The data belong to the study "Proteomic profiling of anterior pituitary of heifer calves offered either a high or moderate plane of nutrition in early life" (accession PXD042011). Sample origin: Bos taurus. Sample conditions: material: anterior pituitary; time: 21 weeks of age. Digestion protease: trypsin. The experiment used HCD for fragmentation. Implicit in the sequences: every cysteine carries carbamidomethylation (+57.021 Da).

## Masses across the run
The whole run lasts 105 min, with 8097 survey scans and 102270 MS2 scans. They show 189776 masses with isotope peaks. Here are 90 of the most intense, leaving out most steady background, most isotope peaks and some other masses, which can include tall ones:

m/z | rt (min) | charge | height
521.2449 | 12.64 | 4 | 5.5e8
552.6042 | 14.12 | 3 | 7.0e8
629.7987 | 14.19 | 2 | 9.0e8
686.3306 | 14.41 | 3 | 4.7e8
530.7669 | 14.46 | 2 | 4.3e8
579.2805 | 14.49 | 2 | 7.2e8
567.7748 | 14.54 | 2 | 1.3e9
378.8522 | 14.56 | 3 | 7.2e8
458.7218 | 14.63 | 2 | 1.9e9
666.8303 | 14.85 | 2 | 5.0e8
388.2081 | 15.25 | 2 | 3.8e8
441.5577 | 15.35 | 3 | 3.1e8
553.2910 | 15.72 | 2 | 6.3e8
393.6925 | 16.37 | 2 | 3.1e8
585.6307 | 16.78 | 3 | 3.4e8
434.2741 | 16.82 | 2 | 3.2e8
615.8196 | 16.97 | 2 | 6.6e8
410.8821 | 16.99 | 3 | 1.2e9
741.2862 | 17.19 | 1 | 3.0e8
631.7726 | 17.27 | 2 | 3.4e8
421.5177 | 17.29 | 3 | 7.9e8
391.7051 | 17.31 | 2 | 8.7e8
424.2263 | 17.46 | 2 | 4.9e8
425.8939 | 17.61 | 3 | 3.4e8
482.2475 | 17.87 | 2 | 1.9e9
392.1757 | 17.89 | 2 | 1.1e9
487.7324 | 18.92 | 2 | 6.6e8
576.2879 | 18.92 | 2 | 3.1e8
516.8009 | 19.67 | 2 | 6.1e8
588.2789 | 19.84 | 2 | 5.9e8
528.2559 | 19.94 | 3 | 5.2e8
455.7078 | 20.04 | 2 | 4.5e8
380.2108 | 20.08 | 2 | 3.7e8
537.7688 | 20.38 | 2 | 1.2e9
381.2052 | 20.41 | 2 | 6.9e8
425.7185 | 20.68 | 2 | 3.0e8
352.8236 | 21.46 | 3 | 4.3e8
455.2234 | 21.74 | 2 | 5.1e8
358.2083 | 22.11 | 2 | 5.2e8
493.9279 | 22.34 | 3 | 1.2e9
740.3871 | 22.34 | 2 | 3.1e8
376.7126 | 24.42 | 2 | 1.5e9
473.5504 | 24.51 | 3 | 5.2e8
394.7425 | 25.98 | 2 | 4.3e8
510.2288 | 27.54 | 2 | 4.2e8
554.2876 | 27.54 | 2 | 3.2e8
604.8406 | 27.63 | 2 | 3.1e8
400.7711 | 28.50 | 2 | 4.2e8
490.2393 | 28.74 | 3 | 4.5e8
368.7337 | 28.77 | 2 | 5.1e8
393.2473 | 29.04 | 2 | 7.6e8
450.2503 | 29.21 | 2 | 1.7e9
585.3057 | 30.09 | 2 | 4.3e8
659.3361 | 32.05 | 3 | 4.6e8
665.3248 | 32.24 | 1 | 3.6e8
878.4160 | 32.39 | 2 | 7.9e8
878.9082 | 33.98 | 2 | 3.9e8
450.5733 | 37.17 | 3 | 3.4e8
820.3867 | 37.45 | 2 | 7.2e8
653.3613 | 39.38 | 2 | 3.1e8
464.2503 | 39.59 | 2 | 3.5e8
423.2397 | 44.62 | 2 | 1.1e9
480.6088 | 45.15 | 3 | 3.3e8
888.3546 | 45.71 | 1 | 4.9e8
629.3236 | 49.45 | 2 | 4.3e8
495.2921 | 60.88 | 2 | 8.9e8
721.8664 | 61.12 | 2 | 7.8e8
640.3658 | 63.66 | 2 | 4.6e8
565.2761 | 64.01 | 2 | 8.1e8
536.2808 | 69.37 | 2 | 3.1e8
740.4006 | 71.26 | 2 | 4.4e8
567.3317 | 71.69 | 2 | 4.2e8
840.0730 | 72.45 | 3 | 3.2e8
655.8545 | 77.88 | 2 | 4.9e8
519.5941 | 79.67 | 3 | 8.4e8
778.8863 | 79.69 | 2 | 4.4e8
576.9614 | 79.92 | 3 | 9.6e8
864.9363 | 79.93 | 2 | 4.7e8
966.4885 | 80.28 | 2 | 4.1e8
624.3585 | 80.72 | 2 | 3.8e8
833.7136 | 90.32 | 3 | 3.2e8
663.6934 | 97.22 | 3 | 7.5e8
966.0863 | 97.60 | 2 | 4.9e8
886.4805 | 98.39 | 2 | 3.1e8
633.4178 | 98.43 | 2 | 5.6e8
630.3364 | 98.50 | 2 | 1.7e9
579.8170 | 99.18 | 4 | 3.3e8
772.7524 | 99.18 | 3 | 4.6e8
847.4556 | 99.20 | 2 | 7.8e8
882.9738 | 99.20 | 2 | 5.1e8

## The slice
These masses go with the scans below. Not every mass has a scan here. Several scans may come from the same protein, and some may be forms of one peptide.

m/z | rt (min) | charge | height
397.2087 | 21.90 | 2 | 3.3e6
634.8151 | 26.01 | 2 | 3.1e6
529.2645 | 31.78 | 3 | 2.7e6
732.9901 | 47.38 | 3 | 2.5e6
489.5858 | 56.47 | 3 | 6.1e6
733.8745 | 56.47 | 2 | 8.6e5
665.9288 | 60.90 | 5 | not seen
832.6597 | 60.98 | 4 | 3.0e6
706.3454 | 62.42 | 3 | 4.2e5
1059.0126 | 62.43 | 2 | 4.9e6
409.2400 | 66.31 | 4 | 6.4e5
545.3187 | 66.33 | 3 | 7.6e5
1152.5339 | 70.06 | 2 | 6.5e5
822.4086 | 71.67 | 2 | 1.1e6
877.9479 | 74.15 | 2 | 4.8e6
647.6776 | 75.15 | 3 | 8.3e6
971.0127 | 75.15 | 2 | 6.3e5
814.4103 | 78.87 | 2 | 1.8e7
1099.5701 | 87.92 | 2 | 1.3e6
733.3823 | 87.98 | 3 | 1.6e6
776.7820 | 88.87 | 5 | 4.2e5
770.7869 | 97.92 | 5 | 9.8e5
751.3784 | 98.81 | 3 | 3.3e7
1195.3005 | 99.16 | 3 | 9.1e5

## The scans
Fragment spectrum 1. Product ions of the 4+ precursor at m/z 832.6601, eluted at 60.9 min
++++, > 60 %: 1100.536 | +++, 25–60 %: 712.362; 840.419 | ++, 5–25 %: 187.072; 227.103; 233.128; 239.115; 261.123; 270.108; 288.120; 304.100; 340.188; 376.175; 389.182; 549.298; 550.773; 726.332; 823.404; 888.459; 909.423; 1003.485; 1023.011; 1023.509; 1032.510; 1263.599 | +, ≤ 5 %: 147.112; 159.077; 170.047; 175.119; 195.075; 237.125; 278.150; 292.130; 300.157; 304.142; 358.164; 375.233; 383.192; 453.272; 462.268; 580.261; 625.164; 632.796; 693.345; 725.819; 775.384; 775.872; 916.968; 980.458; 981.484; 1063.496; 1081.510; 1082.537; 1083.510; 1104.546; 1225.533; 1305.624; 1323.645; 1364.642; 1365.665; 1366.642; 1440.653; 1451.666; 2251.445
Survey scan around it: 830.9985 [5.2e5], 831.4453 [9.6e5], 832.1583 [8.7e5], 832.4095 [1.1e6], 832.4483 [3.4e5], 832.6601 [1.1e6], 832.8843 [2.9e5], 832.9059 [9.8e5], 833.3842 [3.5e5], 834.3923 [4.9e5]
ID: THHGFLTDATKNPEIIGETYPYQYSSSIR as its M+2 isotope (prob. 99%)
Source protein: FRAS1-related extracellular matrix protein 2 (FREM2, F1MFH3)
Explained peaks: 1100.536 y_9, 712.362 y_6, 840.419 y_7, 550.773 y_9(2+), 233.128 internal-YP-CO, 270.108 internal-TDA-H2O, 389.182 internal-PYQ, 549.298 y_5, 1003.485 y_8, 261.123 internal-YP, 239.115 b_2, 888.459 b_16(2+), 1023.509 b_19-NH3(2+), 227.103 internal-PE, 376.175 b_3, 1263.599 y_10, 340.188 internal-PEI, 909.423 b_8, 187.072 internal-DA, 288.120 internal-TDA, 1023.011 b_19-H2O(2+), 823.404 y_7-NH3, 175.119 y_1, 1063.496 b_10-H2O, 462.268 y_4, 693.345 b_6, 358.164 b_3-H2O, 1364.642 y_11, 980.458 b_9, 775.384 b_14(2+), 1323.645 b_12, 775.872 y_13(2+), 580.261 b_5, 1082.537 y_9-H2O, 1104.546 b_20-H2O(2+), 1083.510 y_9-NH3, 981.484 b_18(2+), 916.968 b_17(2+), 159.077 internal-DA-CO, 453.272 internal-PEII, 375.233 y_3, 1305.624 b_12-H2O, 300.157 internal-IGE, 1081.510 b_10, 292.130 internal-YQ

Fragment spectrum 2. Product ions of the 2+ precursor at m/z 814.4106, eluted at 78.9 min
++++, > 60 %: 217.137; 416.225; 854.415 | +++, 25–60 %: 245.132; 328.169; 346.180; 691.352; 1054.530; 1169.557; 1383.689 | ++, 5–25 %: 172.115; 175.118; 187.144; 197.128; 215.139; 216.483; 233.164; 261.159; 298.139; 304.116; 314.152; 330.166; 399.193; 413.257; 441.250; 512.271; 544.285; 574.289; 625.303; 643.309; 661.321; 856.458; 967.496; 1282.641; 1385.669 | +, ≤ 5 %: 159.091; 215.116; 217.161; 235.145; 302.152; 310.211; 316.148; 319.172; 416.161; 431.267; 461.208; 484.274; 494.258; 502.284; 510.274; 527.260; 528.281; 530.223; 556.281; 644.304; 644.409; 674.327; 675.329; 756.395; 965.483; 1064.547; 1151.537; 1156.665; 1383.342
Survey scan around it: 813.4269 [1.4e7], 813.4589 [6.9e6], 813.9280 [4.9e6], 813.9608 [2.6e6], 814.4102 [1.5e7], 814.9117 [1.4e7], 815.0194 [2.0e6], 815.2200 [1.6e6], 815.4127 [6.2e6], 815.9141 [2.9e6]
ID: MITLDSIYFQPGSR (prob. 99%)
Source protein: FRAS1-related extracellular matrix protein 2 (FREM2, F1MFH3)
Explained peaks: 217.137 a_2, 416.225 y_4, 854.415 y_7, 1169.557 y_10, 1054.530 y_9, 691.352 y_6, 245.132 b_2, 346.180 b_3, 1383.689 y_12, 328.169 b_3-H2O, 187.144 internal-IT-CO, 967.496 y_8, 544.285 y_5, 215.139 internal-IT, 330.166 internal-TLD, 1282.641 y_11, 643.309 b_6-H2O, 175.118 y_1, 574.289 b_5, 441.250 b_4-H2O, 661.321 b_6, 197.128 internal-IT-H2O, 298.139 internal-LDS-H2O, 1151.537 y_10-H2O, 527.260 y_5-NH3, 756.395 b_7-H2O, 319.172 y_3, 316.148 internal-LDS, 556.281 b_5-H2O, 674.327 y_6-NH3

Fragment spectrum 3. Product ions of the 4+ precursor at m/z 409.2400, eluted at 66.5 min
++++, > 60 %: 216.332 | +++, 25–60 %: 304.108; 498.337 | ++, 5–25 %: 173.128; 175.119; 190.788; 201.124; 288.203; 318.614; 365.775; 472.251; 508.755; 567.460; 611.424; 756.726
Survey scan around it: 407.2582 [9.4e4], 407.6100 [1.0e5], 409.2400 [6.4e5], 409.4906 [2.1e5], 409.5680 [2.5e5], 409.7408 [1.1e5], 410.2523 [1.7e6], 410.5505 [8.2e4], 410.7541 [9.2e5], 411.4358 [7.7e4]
ID: SLRDLTAEHLPLLR (prob. 90%)
Source protein: m7GpppX diphosphatase (DCPS, Q8MJJ7)
Explained peaks: 498.337 y_4, 472.251 b_4, 173.128 a_2, 288.203 y_2, 175.119 y_1, 611.424 y_5, 201.124 b_2

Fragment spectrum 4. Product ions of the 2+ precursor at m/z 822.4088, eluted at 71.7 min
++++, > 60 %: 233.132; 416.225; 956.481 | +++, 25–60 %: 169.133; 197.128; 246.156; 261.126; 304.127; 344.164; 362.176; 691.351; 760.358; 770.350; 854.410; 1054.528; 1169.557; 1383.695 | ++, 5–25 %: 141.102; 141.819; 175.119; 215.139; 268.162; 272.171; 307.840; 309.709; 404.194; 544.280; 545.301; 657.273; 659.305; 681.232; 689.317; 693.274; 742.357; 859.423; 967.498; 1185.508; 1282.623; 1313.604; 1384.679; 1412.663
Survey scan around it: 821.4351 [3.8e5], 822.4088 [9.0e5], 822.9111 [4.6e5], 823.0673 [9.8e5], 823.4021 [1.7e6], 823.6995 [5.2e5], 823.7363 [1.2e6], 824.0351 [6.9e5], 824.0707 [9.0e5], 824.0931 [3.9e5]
Compared with scan 2, this peptide measures about 16.00 Da heavier. Recurring here: that scan's y_4, y_5, y_6, y_7, y_8, y_9, y_10 and y_12. Moved by the same mass: that scan's b_2 to 261.126, b_3 to 362.176.
ID: M[Oxidation]ITLDSIYFQPGSR (prob. 99%)
Source protein: FRAS1-related extracellular matrix protein 2 (FREM2, F1MFH3)
Explained peaks: 233.132 a_2, 416.225 y_4, 261.126 b_2, 1169.557 y_10, 854.410 y_7, 1383.695 y_12, 362.176 b_3, 1054.528 y_9, 691.351 y_6, 344.164 b_3-H2O, 197.128 b_2-CH4SO, 175.119 y_1, 967.498 y_8, 544.280 y_5, 659.305 b_6-H2O, 215.139 internal-IT
Looks chimeric with: FNEEHIPDSPFVVPVASPSGDAR (3+, m/z 823.07): 246.156 y_2, 689.317 y_7, 760.358 y_8, 770.350 b_6, 859.423 y_9, 956.481 y_10

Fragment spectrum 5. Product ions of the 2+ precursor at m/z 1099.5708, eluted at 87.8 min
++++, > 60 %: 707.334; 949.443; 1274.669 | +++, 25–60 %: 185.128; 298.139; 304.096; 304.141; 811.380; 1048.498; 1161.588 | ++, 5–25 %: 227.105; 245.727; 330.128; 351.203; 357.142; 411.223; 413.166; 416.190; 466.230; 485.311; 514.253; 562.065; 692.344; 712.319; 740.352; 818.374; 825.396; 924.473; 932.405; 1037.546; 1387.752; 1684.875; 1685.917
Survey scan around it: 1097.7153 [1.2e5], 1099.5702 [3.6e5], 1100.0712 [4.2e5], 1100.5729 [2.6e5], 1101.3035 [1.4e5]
ID: LAVDDPEAILLVNQPGSDGFK (prob. 99%)
Source protein: FRAS1-related extracellular matrix protein 2 (FREM2, F1MFH3)
Explained peaks: 707.334 y_7, 949.443 y_9, 1274.669 y_12, 185.128 b_2, 1048.498 y_10, 1161.588 y_11, 811.380 b_8, 298.139 internal-PEA, 924.473 b_9, 1684.875 y_16, 330.128 internal-VDD, 1387.752 y_13, 818.374 y_8-NH3, 514.253 b_5, 411.223 internal-PEAI, 1037.546 b_10, 413.166 internal-DPEA, 932.405 y_9-NH3, 740.352 b_7, 466.230 y_4, 351.203 y_3, 357.142 internal-PGSD

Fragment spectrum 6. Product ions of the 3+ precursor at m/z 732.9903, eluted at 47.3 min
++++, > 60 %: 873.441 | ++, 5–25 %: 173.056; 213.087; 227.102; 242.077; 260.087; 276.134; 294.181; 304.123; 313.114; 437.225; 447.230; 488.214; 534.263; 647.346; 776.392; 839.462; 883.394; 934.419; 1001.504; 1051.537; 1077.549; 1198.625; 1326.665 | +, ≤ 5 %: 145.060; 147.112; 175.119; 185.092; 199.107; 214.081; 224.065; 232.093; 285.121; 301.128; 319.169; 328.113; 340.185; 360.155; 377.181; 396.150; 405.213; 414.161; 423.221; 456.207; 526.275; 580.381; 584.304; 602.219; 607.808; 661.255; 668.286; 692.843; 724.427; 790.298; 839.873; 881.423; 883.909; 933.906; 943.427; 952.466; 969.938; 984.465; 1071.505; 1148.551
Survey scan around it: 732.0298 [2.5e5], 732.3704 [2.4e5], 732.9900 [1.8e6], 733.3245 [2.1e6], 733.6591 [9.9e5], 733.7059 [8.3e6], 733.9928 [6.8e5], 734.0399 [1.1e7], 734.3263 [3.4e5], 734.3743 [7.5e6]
ID: DGSATSGEDYHPVSEEIEFK (prob. 99%)
Source protein: FRAS1-related extracellular matrix protein 2 (FREM2, F1MFH3)
Explained peaks: 1077.549 y_9, 242.077 b_3-H2O, 647.346 y_5-H2O, 294.181 y_2, 260.087 b_3, 776.392 y_6-H2O, 173.056 b_2, 313.114 b_4-H2O, 883.394 y_15(2+), 232.093 a_3, 881.423 y_7, 145.060 a_2, 933.906 y_16(2+), 423.221 y_3, 414.161 b_5-H2O, 147.112 y_1, 839.873 y_14(2+), 405.213 y_3-H2O, 607.808 y_10(2+)
Looks chimeric with: VGVKPVGSDPDFQPELSGAGSR (3+, m/z 733.71): 175.119 y_1, 319.169 y_3, 447.230 y_5, 534.263 y_6, 580.381 b_6, 839.462 b_9, 873.441 y_9, 1001.504 y_10, 1051.537 b_11, 1326.665 b_13

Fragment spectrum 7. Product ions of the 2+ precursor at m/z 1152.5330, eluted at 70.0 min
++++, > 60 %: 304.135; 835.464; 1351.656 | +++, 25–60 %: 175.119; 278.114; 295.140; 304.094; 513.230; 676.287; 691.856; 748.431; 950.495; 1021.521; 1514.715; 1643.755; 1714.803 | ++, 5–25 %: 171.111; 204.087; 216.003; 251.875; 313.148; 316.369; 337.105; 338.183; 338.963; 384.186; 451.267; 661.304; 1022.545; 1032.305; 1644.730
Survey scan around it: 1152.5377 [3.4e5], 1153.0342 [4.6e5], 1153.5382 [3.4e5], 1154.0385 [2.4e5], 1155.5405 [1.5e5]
ID: YNPTNAEYGCLADSPSLLYR (prob. 99%)
Source protein: FRAS1-related extracellular matrix protein 2 (FREM2, F1MFH3)
Explained peaks: 835.464 y_7, 1351.656 y_12, 1514.715 y_13, 748.431 y_6, 278.114 b_2, 513.230 internal-PTNAE, 1021.521 y_9, 1643.755 y_14, 295.140 internal-NPT-H2O, 175.119 y_1, 676.287 internal-PTNAEY, 950.495 y_8, 1714.803 y_15, 384.186 internal-PTNA, 313.148 internal-NPT, 338.183 y_2, 451.267 y_3, 661.304 b_6

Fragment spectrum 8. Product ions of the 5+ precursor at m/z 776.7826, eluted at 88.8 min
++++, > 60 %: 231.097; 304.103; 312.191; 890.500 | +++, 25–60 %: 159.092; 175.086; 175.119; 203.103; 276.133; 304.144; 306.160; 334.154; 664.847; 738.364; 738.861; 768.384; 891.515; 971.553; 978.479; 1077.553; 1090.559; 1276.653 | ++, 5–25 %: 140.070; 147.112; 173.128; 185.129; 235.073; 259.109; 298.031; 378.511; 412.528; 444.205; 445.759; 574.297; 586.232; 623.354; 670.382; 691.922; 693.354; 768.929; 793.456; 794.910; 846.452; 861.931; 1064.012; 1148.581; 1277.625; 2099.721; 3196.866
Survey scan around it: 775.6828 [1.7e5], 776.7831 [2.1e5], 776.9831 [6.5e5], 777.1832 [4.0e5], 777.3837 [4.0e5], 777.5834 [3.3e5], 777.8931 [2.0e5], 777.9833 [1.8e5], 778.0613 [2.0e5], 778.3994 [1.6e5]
ID: TEAQFHGLFVLSHPASFTSSM[Oxidation]IM[Oxidation]SVDHPGLTFSLR (prob. 90%)
Source protein: FRAS1-related extracellular matrix protein 2 (FREM2, F1MFH3)
Explained peaks: 890.500 y_8, 231.097 b_2, 175.119 y_1, 203.103 a_2, 738.861 y_13(2+) iso1, 738.364 y_13(2+), 664.847 y_12(2+), 861.931 b_16(2+), 794.910 y_14(2+), 1064.012 b_20-H2O(2+), 793.456 y_7, 623.354 y_5, 445.759 y_8(2+)

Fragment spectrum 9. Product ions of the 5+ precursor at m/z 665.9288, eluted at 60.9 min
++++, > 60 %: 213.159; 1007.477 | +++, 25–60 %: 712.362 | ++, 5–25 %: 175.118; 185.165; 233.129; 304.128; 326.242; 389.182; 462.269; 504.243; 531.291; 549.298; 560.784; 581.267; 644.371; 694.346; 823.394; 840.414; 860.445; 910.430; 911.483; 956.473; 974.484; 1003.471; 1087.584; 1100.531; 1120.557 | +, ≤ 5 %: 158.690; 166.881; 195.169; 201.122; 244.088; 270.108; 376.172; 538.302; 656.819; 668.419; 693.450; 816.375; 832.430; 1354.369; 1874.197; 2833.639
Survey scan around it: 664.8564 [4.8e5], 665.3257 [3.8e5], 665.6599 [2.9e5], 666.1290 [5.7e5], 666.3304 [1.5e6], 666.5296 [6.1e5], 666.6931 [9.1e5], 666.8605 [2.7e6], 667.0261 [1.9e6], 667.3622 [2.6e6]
ID: THHGFLTDATKNPEIIGETYPYQYSSSIR (prob. 90%)
Source protein: FRAS1-related extracellular matrix protein 2 (FREM2, F1MFH3)
Explained peaks: 712.362 y_6, 549.298 y_5, 1100.531 y_9, 840.414 y_7, 531.291 y_5-H2O, 389.182 internal-PYQ, 175.118 y_1, 694.346 y_6-H2O, 823.394 y_7-NH3, 462.269 y_4, 1003.471 y_8, 376.172 b_3

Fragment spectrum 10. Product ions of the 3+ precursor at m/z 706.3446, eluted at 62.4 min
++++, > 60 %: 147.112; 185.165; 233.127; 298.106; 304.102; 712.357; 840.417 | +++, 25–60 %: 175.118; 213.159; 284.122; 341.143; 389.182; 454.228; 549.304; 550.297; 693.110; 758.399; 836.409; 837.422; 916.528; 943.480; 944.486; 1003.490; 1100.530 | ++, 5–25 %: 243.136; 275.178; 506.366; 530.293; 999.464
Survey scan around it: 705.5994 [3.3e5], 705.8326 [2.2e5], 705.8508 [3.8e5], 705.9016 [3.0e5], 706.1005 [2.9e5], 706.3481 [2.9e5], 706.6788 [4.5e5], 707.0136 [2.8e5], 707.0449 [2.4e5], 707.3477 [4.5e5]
Relative to scan 9, this peptide measures about 1208.60 Da lighter. Shared peaks include scan 9's y_1, y_6, y_7, y_8 and y_9.
ID: NPEIIGETYPYQYSSSIR (prob. 90%)
Source protein: FRAS1-related extracellular matrix protein 2 (FREM2, F1MFH3)
Explained peaks: 840.417 y_7, 712.357 y_6, 1100.530 y_9, 1003.490 y_8, 836.409 b_8-H2O, 175.118 y_1, 454.228 b_4, 341.143 b_3, 389.182 internal-PYQ, 999.464 b_9-H2O

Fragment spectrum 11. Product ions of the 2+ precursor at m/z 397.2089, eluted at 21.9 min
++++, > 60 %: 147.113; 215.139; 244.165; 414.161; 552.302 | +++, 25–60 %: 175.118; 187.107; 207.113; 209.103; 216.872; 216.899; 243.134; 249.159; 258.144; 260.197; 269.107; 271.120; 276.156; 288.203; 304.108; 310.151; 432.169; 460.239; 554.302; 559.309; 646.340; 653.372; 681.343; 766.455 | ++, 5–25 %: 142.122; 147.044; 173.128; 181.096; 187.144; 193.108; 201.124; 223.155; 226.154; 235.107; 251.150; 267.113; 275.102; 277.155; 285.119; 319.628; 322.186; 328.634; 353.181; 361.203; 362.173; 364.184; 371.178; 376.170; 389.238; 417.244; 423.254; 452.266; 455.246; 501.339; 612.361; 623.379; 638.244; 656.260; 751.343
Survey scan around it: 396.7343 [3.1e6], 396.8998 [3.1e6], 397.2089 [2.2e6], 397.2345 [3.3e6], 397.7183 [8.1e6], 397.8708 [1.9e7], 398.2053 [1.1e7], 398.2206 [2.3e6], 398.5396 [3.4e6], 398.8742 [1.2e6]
ID: FSVSEPK (prob. 98%)
Source protein: FRAS1-related extracellular matrix protein 2 (FREM2, F1MFH3)
Explained peaks: 147.113 y_1, 244.165 y_2, 646.340 y_6, 207.113 a_2, 559.309 y_5, 460.239 y_4, 226.154 y_2-H2O, 235.107 b_2
Looks chimeric with: ITAHLVHELR (3+, m/z 396.90): 175.118 y_1, 215.139 b_2, 288.203 y_2, 417.244 y_3, 554.302 y_4, 653.372 y_5, 766.455 y_6

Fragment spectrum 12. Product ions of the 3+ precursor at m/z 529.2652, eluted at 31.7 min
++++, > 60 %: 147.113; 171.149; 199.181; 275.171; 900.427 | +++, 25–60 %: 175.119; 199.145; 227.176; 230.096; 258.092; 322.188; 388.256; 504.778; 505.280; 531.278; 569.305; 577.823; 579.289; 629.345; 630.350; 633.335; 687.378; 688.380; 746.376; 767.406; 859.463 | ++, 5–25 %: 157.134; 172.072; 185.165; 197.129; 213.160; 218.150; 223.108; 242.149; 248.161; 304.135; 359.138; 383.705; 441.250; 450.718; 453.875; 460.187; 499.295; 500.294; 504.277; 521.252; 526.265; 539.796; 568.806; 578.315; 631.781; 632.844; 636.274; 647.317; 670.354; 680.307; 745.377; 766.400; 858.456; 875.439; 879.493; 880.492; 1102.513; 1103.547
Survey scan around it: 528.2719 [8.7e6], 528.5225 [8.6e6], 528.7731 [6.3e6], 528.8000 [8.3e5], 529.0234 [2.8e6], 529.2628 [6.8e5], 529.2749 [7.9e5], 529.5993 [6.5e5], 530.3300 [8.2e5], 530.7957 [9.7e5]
ID: LLPCTTPSHQEFR (prob. 99%)
Source protein: FRAS1-related extracellular matrix protein 2 (FREM2, F1MFH3)
Explained peaks: 199.181 a_2, 900.427 y_7, 175.119 y_1, 579.289 y_4, 322.188 y_2, 227.176 b_2, 453.875 y_11(3+), 1102.513 y_9, 631.781 y_10(2+), 450.718 y_7(2+), 680.307 y_11(2+), 460.187 internal-PCTT, 359.138 internal-PCT

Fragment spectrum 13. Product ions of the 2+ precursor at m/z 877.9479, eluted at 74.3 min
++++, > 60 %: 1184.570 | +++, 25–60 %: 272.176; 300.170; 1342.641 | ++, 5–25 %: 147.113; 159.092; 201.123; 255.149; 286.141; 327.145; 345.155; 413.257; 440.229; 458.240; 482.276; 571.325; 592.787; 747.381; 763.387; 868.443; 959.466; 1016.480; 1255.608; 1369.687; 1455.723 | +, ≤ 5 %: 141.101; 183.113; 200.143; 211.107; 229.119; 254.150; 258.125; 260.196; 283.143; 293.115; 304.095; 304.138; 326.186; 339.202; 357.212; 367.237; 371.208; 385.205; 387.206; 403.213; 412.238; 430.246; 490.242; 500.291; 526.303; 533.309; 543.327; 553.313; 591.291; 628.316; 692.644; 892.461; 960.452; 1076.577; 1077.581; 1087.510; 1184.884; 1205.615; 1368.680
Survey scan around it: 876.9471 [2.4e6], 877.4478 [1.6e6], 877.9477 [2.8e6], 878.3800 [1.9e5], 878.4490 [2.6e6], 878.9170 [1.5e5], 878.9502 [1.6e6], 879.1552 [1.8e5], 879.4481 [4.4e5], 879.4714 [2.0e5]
ID: WLISAPAGPDGVTSPMR (prob. 98%)
Source protein: FRAS1-related extracellular matrix protein 2 (FREM2, F1MFH3)
Explained peaks: 1184.570 y_12, 300.170 b_2, 272.176 a_2, 1342.641 y_14, 159.092 imm(W), 747.381 y_7, 1016.480 y_10, 1455.723 y_15, 1255.608 y_13, 959.466 y_9, 413.257 b_3, 592.787 y_12(2+), 201.123 internal-IS, 286.141 internal-TSP, 571.325 b_5, 482.276 b_4-H2O, 1087.510 y_11, 591.291 y_5, 553.313 b_5-H2O, 403.213 y_3, 183.113 internal-IS-H2O, 543.327 a_5, 628.316 y_13(2+), 490.242 y_4, 500.291 b_4, 385.205 internal-VTSP

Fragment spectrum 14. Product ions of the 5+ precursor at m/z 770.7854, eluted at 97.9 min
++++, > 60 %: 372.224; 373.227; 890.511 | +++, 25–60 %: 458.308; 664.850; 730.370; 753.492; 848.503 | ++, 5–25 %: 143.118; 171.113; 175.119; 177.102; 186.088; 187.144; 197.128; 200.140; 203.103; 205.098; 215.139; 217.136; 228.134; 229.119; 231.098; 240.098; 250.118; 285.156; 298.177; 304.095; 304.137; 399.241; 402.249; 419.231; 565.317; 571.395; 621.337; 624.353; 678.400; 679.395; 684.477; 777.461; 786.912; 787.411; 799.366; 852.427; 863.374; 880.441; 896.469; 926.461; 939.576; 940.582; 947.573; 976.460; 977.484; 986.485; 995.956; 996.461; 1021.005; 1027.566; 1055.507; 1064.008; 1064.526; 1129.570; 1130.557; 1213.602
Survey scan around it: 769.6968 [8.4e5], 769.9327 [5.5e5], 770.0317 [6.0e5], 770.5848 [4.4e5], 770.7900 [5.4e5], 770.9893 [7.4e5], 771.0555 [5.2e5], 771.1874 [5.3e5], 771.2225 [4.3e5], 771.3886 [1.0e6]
ID: TEAQFHGLFVLSHPASFTSSMIMSVDHPGLTFSLR as its M+2 isotope (prob. 90%)
Source protein: FRAS1-related extracellular matrix protein 2 (FREM2, F1MFH3)
Explained peaks: 890.511 y_8, 730.370 y_13(2+), 664.850 y_12(2+), 203.103 a_2, 787.411 y_14(2+) iso1, 1064.008 b_20-H2O(2+), 786.912 y_14(2+), 175.119 y_1, 1064.526 b_20-NH3(2+), 977.484 b_18-NH3(2+), 1027.566 y_9, 231.098 b_2, 419.231 internal-GLTF, 1021.005 b_19-NH3(2+), 621.337 y_11(2+), 852.427 y_15(2+), 1130.557 b_10, 926.461 b_17-H2O(2+)

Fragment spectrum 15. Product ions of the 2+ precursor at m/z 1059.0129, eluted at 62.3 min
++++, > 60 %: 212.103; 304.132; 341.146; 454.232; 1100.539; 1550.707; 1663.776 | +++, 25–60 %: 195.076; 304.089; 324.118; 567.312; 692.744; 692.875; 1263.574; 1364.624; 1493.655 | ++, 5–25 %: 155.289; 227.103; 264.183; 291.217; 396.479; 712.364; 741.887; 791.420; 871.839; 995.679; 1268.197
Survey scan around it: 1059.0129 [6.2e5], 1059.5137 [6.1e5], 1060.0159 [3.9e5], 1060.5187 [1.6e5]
Same neutral mass as scan 10, in a different charge state and at about the same time. Recurring here: that scan's b_3, b_4, y_6 and y_9.
ID: NPEIIGETYPYQYSSSIR (prob. 90%)
Source protein: FRAS1-related extracellular matrix protein 2 (FREM2, F1MFH3)
Explained peaks: 1550.707 y_13, 341.146 b_3, 1100.539 y_9, 212.103 b_2, 1663.776 y_14, 454.232 b_4, 1364.624 y_11, 567.312 b_5, 324.118 b_3-NH3, 195.076 b_2-NH3, 227.103 internal-PE, 712.364 y_6

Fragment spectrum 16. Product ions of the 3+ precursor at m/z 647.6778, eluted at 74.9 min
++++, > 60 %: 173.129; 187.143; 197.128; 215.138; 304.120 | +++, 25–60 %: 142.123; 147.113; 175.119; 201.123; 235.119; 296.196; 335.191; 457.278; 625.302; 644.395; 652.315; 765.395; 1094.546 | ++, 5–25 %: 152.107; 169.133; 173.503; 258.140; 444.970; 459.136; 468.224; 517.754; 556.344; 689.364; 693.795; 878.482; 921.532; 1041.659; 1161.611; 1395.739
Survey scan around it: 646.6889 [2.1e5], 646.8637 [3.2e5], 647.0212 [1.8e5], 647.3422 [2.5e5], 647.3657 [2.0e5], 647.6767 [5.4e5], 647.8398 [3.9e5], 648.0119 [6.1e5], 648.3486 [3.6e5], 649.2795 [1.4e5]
ID: LTVTMPHTDGMLPVISTK (prob. 90%)
Source protein: FRAS1-related extracellular matrix protein 2 (FREM2, F1MFH3)
Explained peaks: 187.143 a_2, 215.138 b_2, 197.128 b_2-H2O, 644.395 y_6, 335.191 y_3, 296.196 b_3-H2O, 147.113 y_1, 1161.611 y_11, 1395.739 y_13, 689.364 y_13-H2O(2+)

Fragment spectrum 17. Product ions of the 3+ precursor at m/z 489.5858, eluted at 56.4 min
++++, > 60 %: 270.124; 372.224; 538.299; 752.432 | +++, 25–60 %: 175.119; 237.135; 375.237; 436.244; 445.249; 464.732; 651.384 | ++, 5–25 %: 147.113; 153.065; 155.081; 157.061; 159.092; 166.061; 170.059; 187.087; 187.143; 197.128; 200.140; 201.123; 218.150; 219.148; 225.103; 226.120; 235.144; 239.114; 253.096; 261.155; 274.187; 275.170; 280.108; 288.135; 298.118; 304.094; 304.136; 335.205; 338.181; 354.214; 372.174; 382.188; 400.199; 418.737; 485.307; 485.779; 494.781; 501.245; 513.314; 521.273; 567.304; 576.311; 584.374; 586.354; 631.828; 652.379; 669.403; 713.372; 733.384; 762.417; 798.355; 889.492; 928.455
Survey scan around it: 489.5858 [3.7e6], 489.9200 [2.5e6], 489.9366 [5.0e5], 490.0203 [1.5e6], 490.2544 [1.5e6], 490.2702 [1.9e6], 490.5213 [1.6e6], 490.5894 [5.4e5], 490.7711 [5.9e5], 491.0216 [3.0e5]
ID: EWYVHTIYTVR (prob. 99%)
Source protein: FRAS1-related extracellular matrix protein 2 (FREM2, F1MFH3)
Explained peaks: 538.299 y_4, 752.432 y_6, 436.244 y_7-H2O(2+), 175.119 y_1, 651.384 y_5, 445.249 y_7(2+), 375.237 y_3, 298.118 b_2-H2O, 400.199 internal-YVH, 889.492 y_7, 521.273 y_4-NH3, 288.135 a_2, 159.092 imm(W), 501.245 internal-YVHT, 576.311 y_9(2+), 274.187 y_2, 798.355 b_6-H2O, 485.779 y_8-H2O(2+), 494.781 y_8(2+), 567.304 y_9-H2O(2+), 338.181 internal-VHT

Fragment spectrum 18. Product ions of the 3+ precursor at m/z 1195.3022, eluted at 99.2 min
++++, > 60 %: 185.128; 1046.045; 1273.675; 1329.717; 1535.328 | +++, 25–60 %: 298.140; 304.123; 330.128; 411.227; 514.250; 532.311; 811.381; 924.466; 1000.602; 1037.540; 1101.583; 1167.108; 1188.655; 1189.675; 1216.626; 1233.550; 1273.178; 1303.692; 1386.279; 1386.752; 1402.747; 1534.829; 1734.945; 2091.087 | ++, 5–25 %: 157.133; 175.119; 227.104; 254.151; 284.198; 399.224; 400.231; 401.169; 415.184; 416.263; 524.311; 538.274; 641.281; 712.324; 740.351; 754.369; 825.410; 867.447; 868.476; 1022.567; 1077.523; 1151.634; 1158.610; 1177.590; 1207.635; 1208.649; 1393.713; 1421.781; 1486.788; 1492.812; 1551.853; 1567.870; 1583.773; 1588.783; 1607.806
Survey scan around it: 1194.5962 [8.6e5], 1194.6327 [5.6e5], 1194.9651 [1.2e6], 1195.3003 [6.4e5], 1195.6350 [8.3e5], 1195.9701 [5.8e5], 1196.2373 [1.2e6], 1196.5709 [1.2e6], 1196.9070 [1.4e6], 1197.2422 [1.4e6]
ID: LAVDDPEAILLVNQPGSDGFKVDSTPLFQVALGR as its M+2 isotope (prob. 99%)
Source protein: FRAS1-related extracellular matrix protein 2 (FREM2, F1MFH3)
Explained peaks: 1535.328 y_29(2+) iso1, 1329.717 y_25(2+), 1273.675 y_24(2+) iso1, 185.128 b_2, 1046.045 y_20(2+), 1000.602 y_9, 1216.626 y_23(2+), 811.381 b_8, 924.466 b_9, 1167.108 y_22(2+), 1534.829 y_29(2+), 1273.178 y_24(2+), 514.250 b_5, 330.128 internal-VDD, 1188.655 y_11, 1037.540 b_10, 1303.692 y_12, 298.140 internal-PEA, 1402.747 y_13, 1386.279 y_26(2+), 1734.945 y_16, 411.227 internal-PEAI, 1101.583 y_21-NH3(2+), 2091.087 y_20, 157.133 a_2, 524.311 internal-PEAIL, 740.351 b_7, 399.224 b_4, 416.263 y_4, 1421.781 y_27(2+), 175.119 y_1, 227.104 internal-PE, 284.198 b_3, 401.169 internal-AVDD, 1207.635 y_23-H2O(2+)

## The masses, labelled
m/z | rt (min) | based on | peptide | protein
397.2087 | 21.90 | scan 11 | FSVSEPK | FREM2
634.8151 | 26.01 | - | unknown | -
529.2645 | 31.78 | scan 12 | LLPCTTPSHQEFR | FREM2
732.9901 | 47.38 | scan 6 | DGSATSGEDYHPVSEEIEFK | FREM2
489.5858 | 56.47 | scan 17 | EWYVHTIYTVR | FREM2
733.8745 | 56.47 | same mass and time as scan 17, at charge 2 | EWYVHTIYTVR | FREM2
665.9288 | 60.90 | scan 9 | THHGFLTDATKNPEIIGETYPYQYSSSIR | FREM2
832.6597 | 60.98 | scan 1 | THHGFLTDATKNPEIIGETYPYQYSSSIR as its M+2 isotope | FREM2
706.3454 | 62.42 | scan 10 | NPEIIGETYPYQYSSSIR | FREM2
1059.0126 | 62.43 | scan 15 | NPEIIGETYPYQYSSSIR | FREM2
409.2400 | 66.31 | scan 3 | SLRDLTAEHLPLLR | DCPS
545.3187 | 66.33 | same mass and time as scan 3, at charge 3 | SLRDLTAEHLPLLR | DCPS
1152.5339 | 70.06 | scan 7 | YNPTNAEYGCLADSPSLLYR | FREM2
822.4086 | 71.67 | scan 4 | M[Oxidation]ITLDSIYFQPGSR | FREM2
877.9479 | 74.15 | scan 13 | WLISAPAGPDGVTSPMR | FREM2
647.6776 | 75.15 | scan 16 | LTVTMPHTDGMLPVISTK | FREM2
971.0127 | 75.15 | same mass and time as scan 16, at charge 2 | LTVTMPHTDGMLPVISTK | FREM2
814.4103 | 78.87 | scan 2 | MITLDSIYFQPGSR | FREM2
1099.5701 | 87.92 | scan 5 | LAVDDPEAILLVNQPGSDGFK | FREM2
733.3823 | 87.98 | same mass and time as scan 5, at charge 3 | LAVDDPEAILLVNQPGSDGFK | FREM2
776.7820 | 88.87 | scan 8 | TEAQFHGLFVLSHPASFTSSM[Oxidation]IM[Oxidation]SVDHPGLTFSLR | FREM2
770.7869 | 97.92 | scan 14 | TEAQFHGLFVLSHPASFTSSMIMSVDHPGLTFSLR as its M+2 isotope | FREM2
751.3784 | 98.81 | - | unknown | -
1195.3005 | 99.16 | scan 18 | LAVDDPEAILLVNQPGSDGFKVDSTPLFQVALGR as its M+2 isotope | FREM2

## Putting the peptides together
- Scans 1, 2, 4, 5, 6, 7, 8, 9, 10, 11, 12, 13, 14, 15, 16, 17 and 18: 13 peptides of FRAS1-related extracellular matrix protein 2 (FREM2, F1MFH3). These scans cover residues 2258-2264, 2294-2313, 2435-2451, 2464-2477, 2542-2559, 2591-2619, 2747-2781, 2815-2827, 2930-2949 and 2974-3018 of its 3172 residues.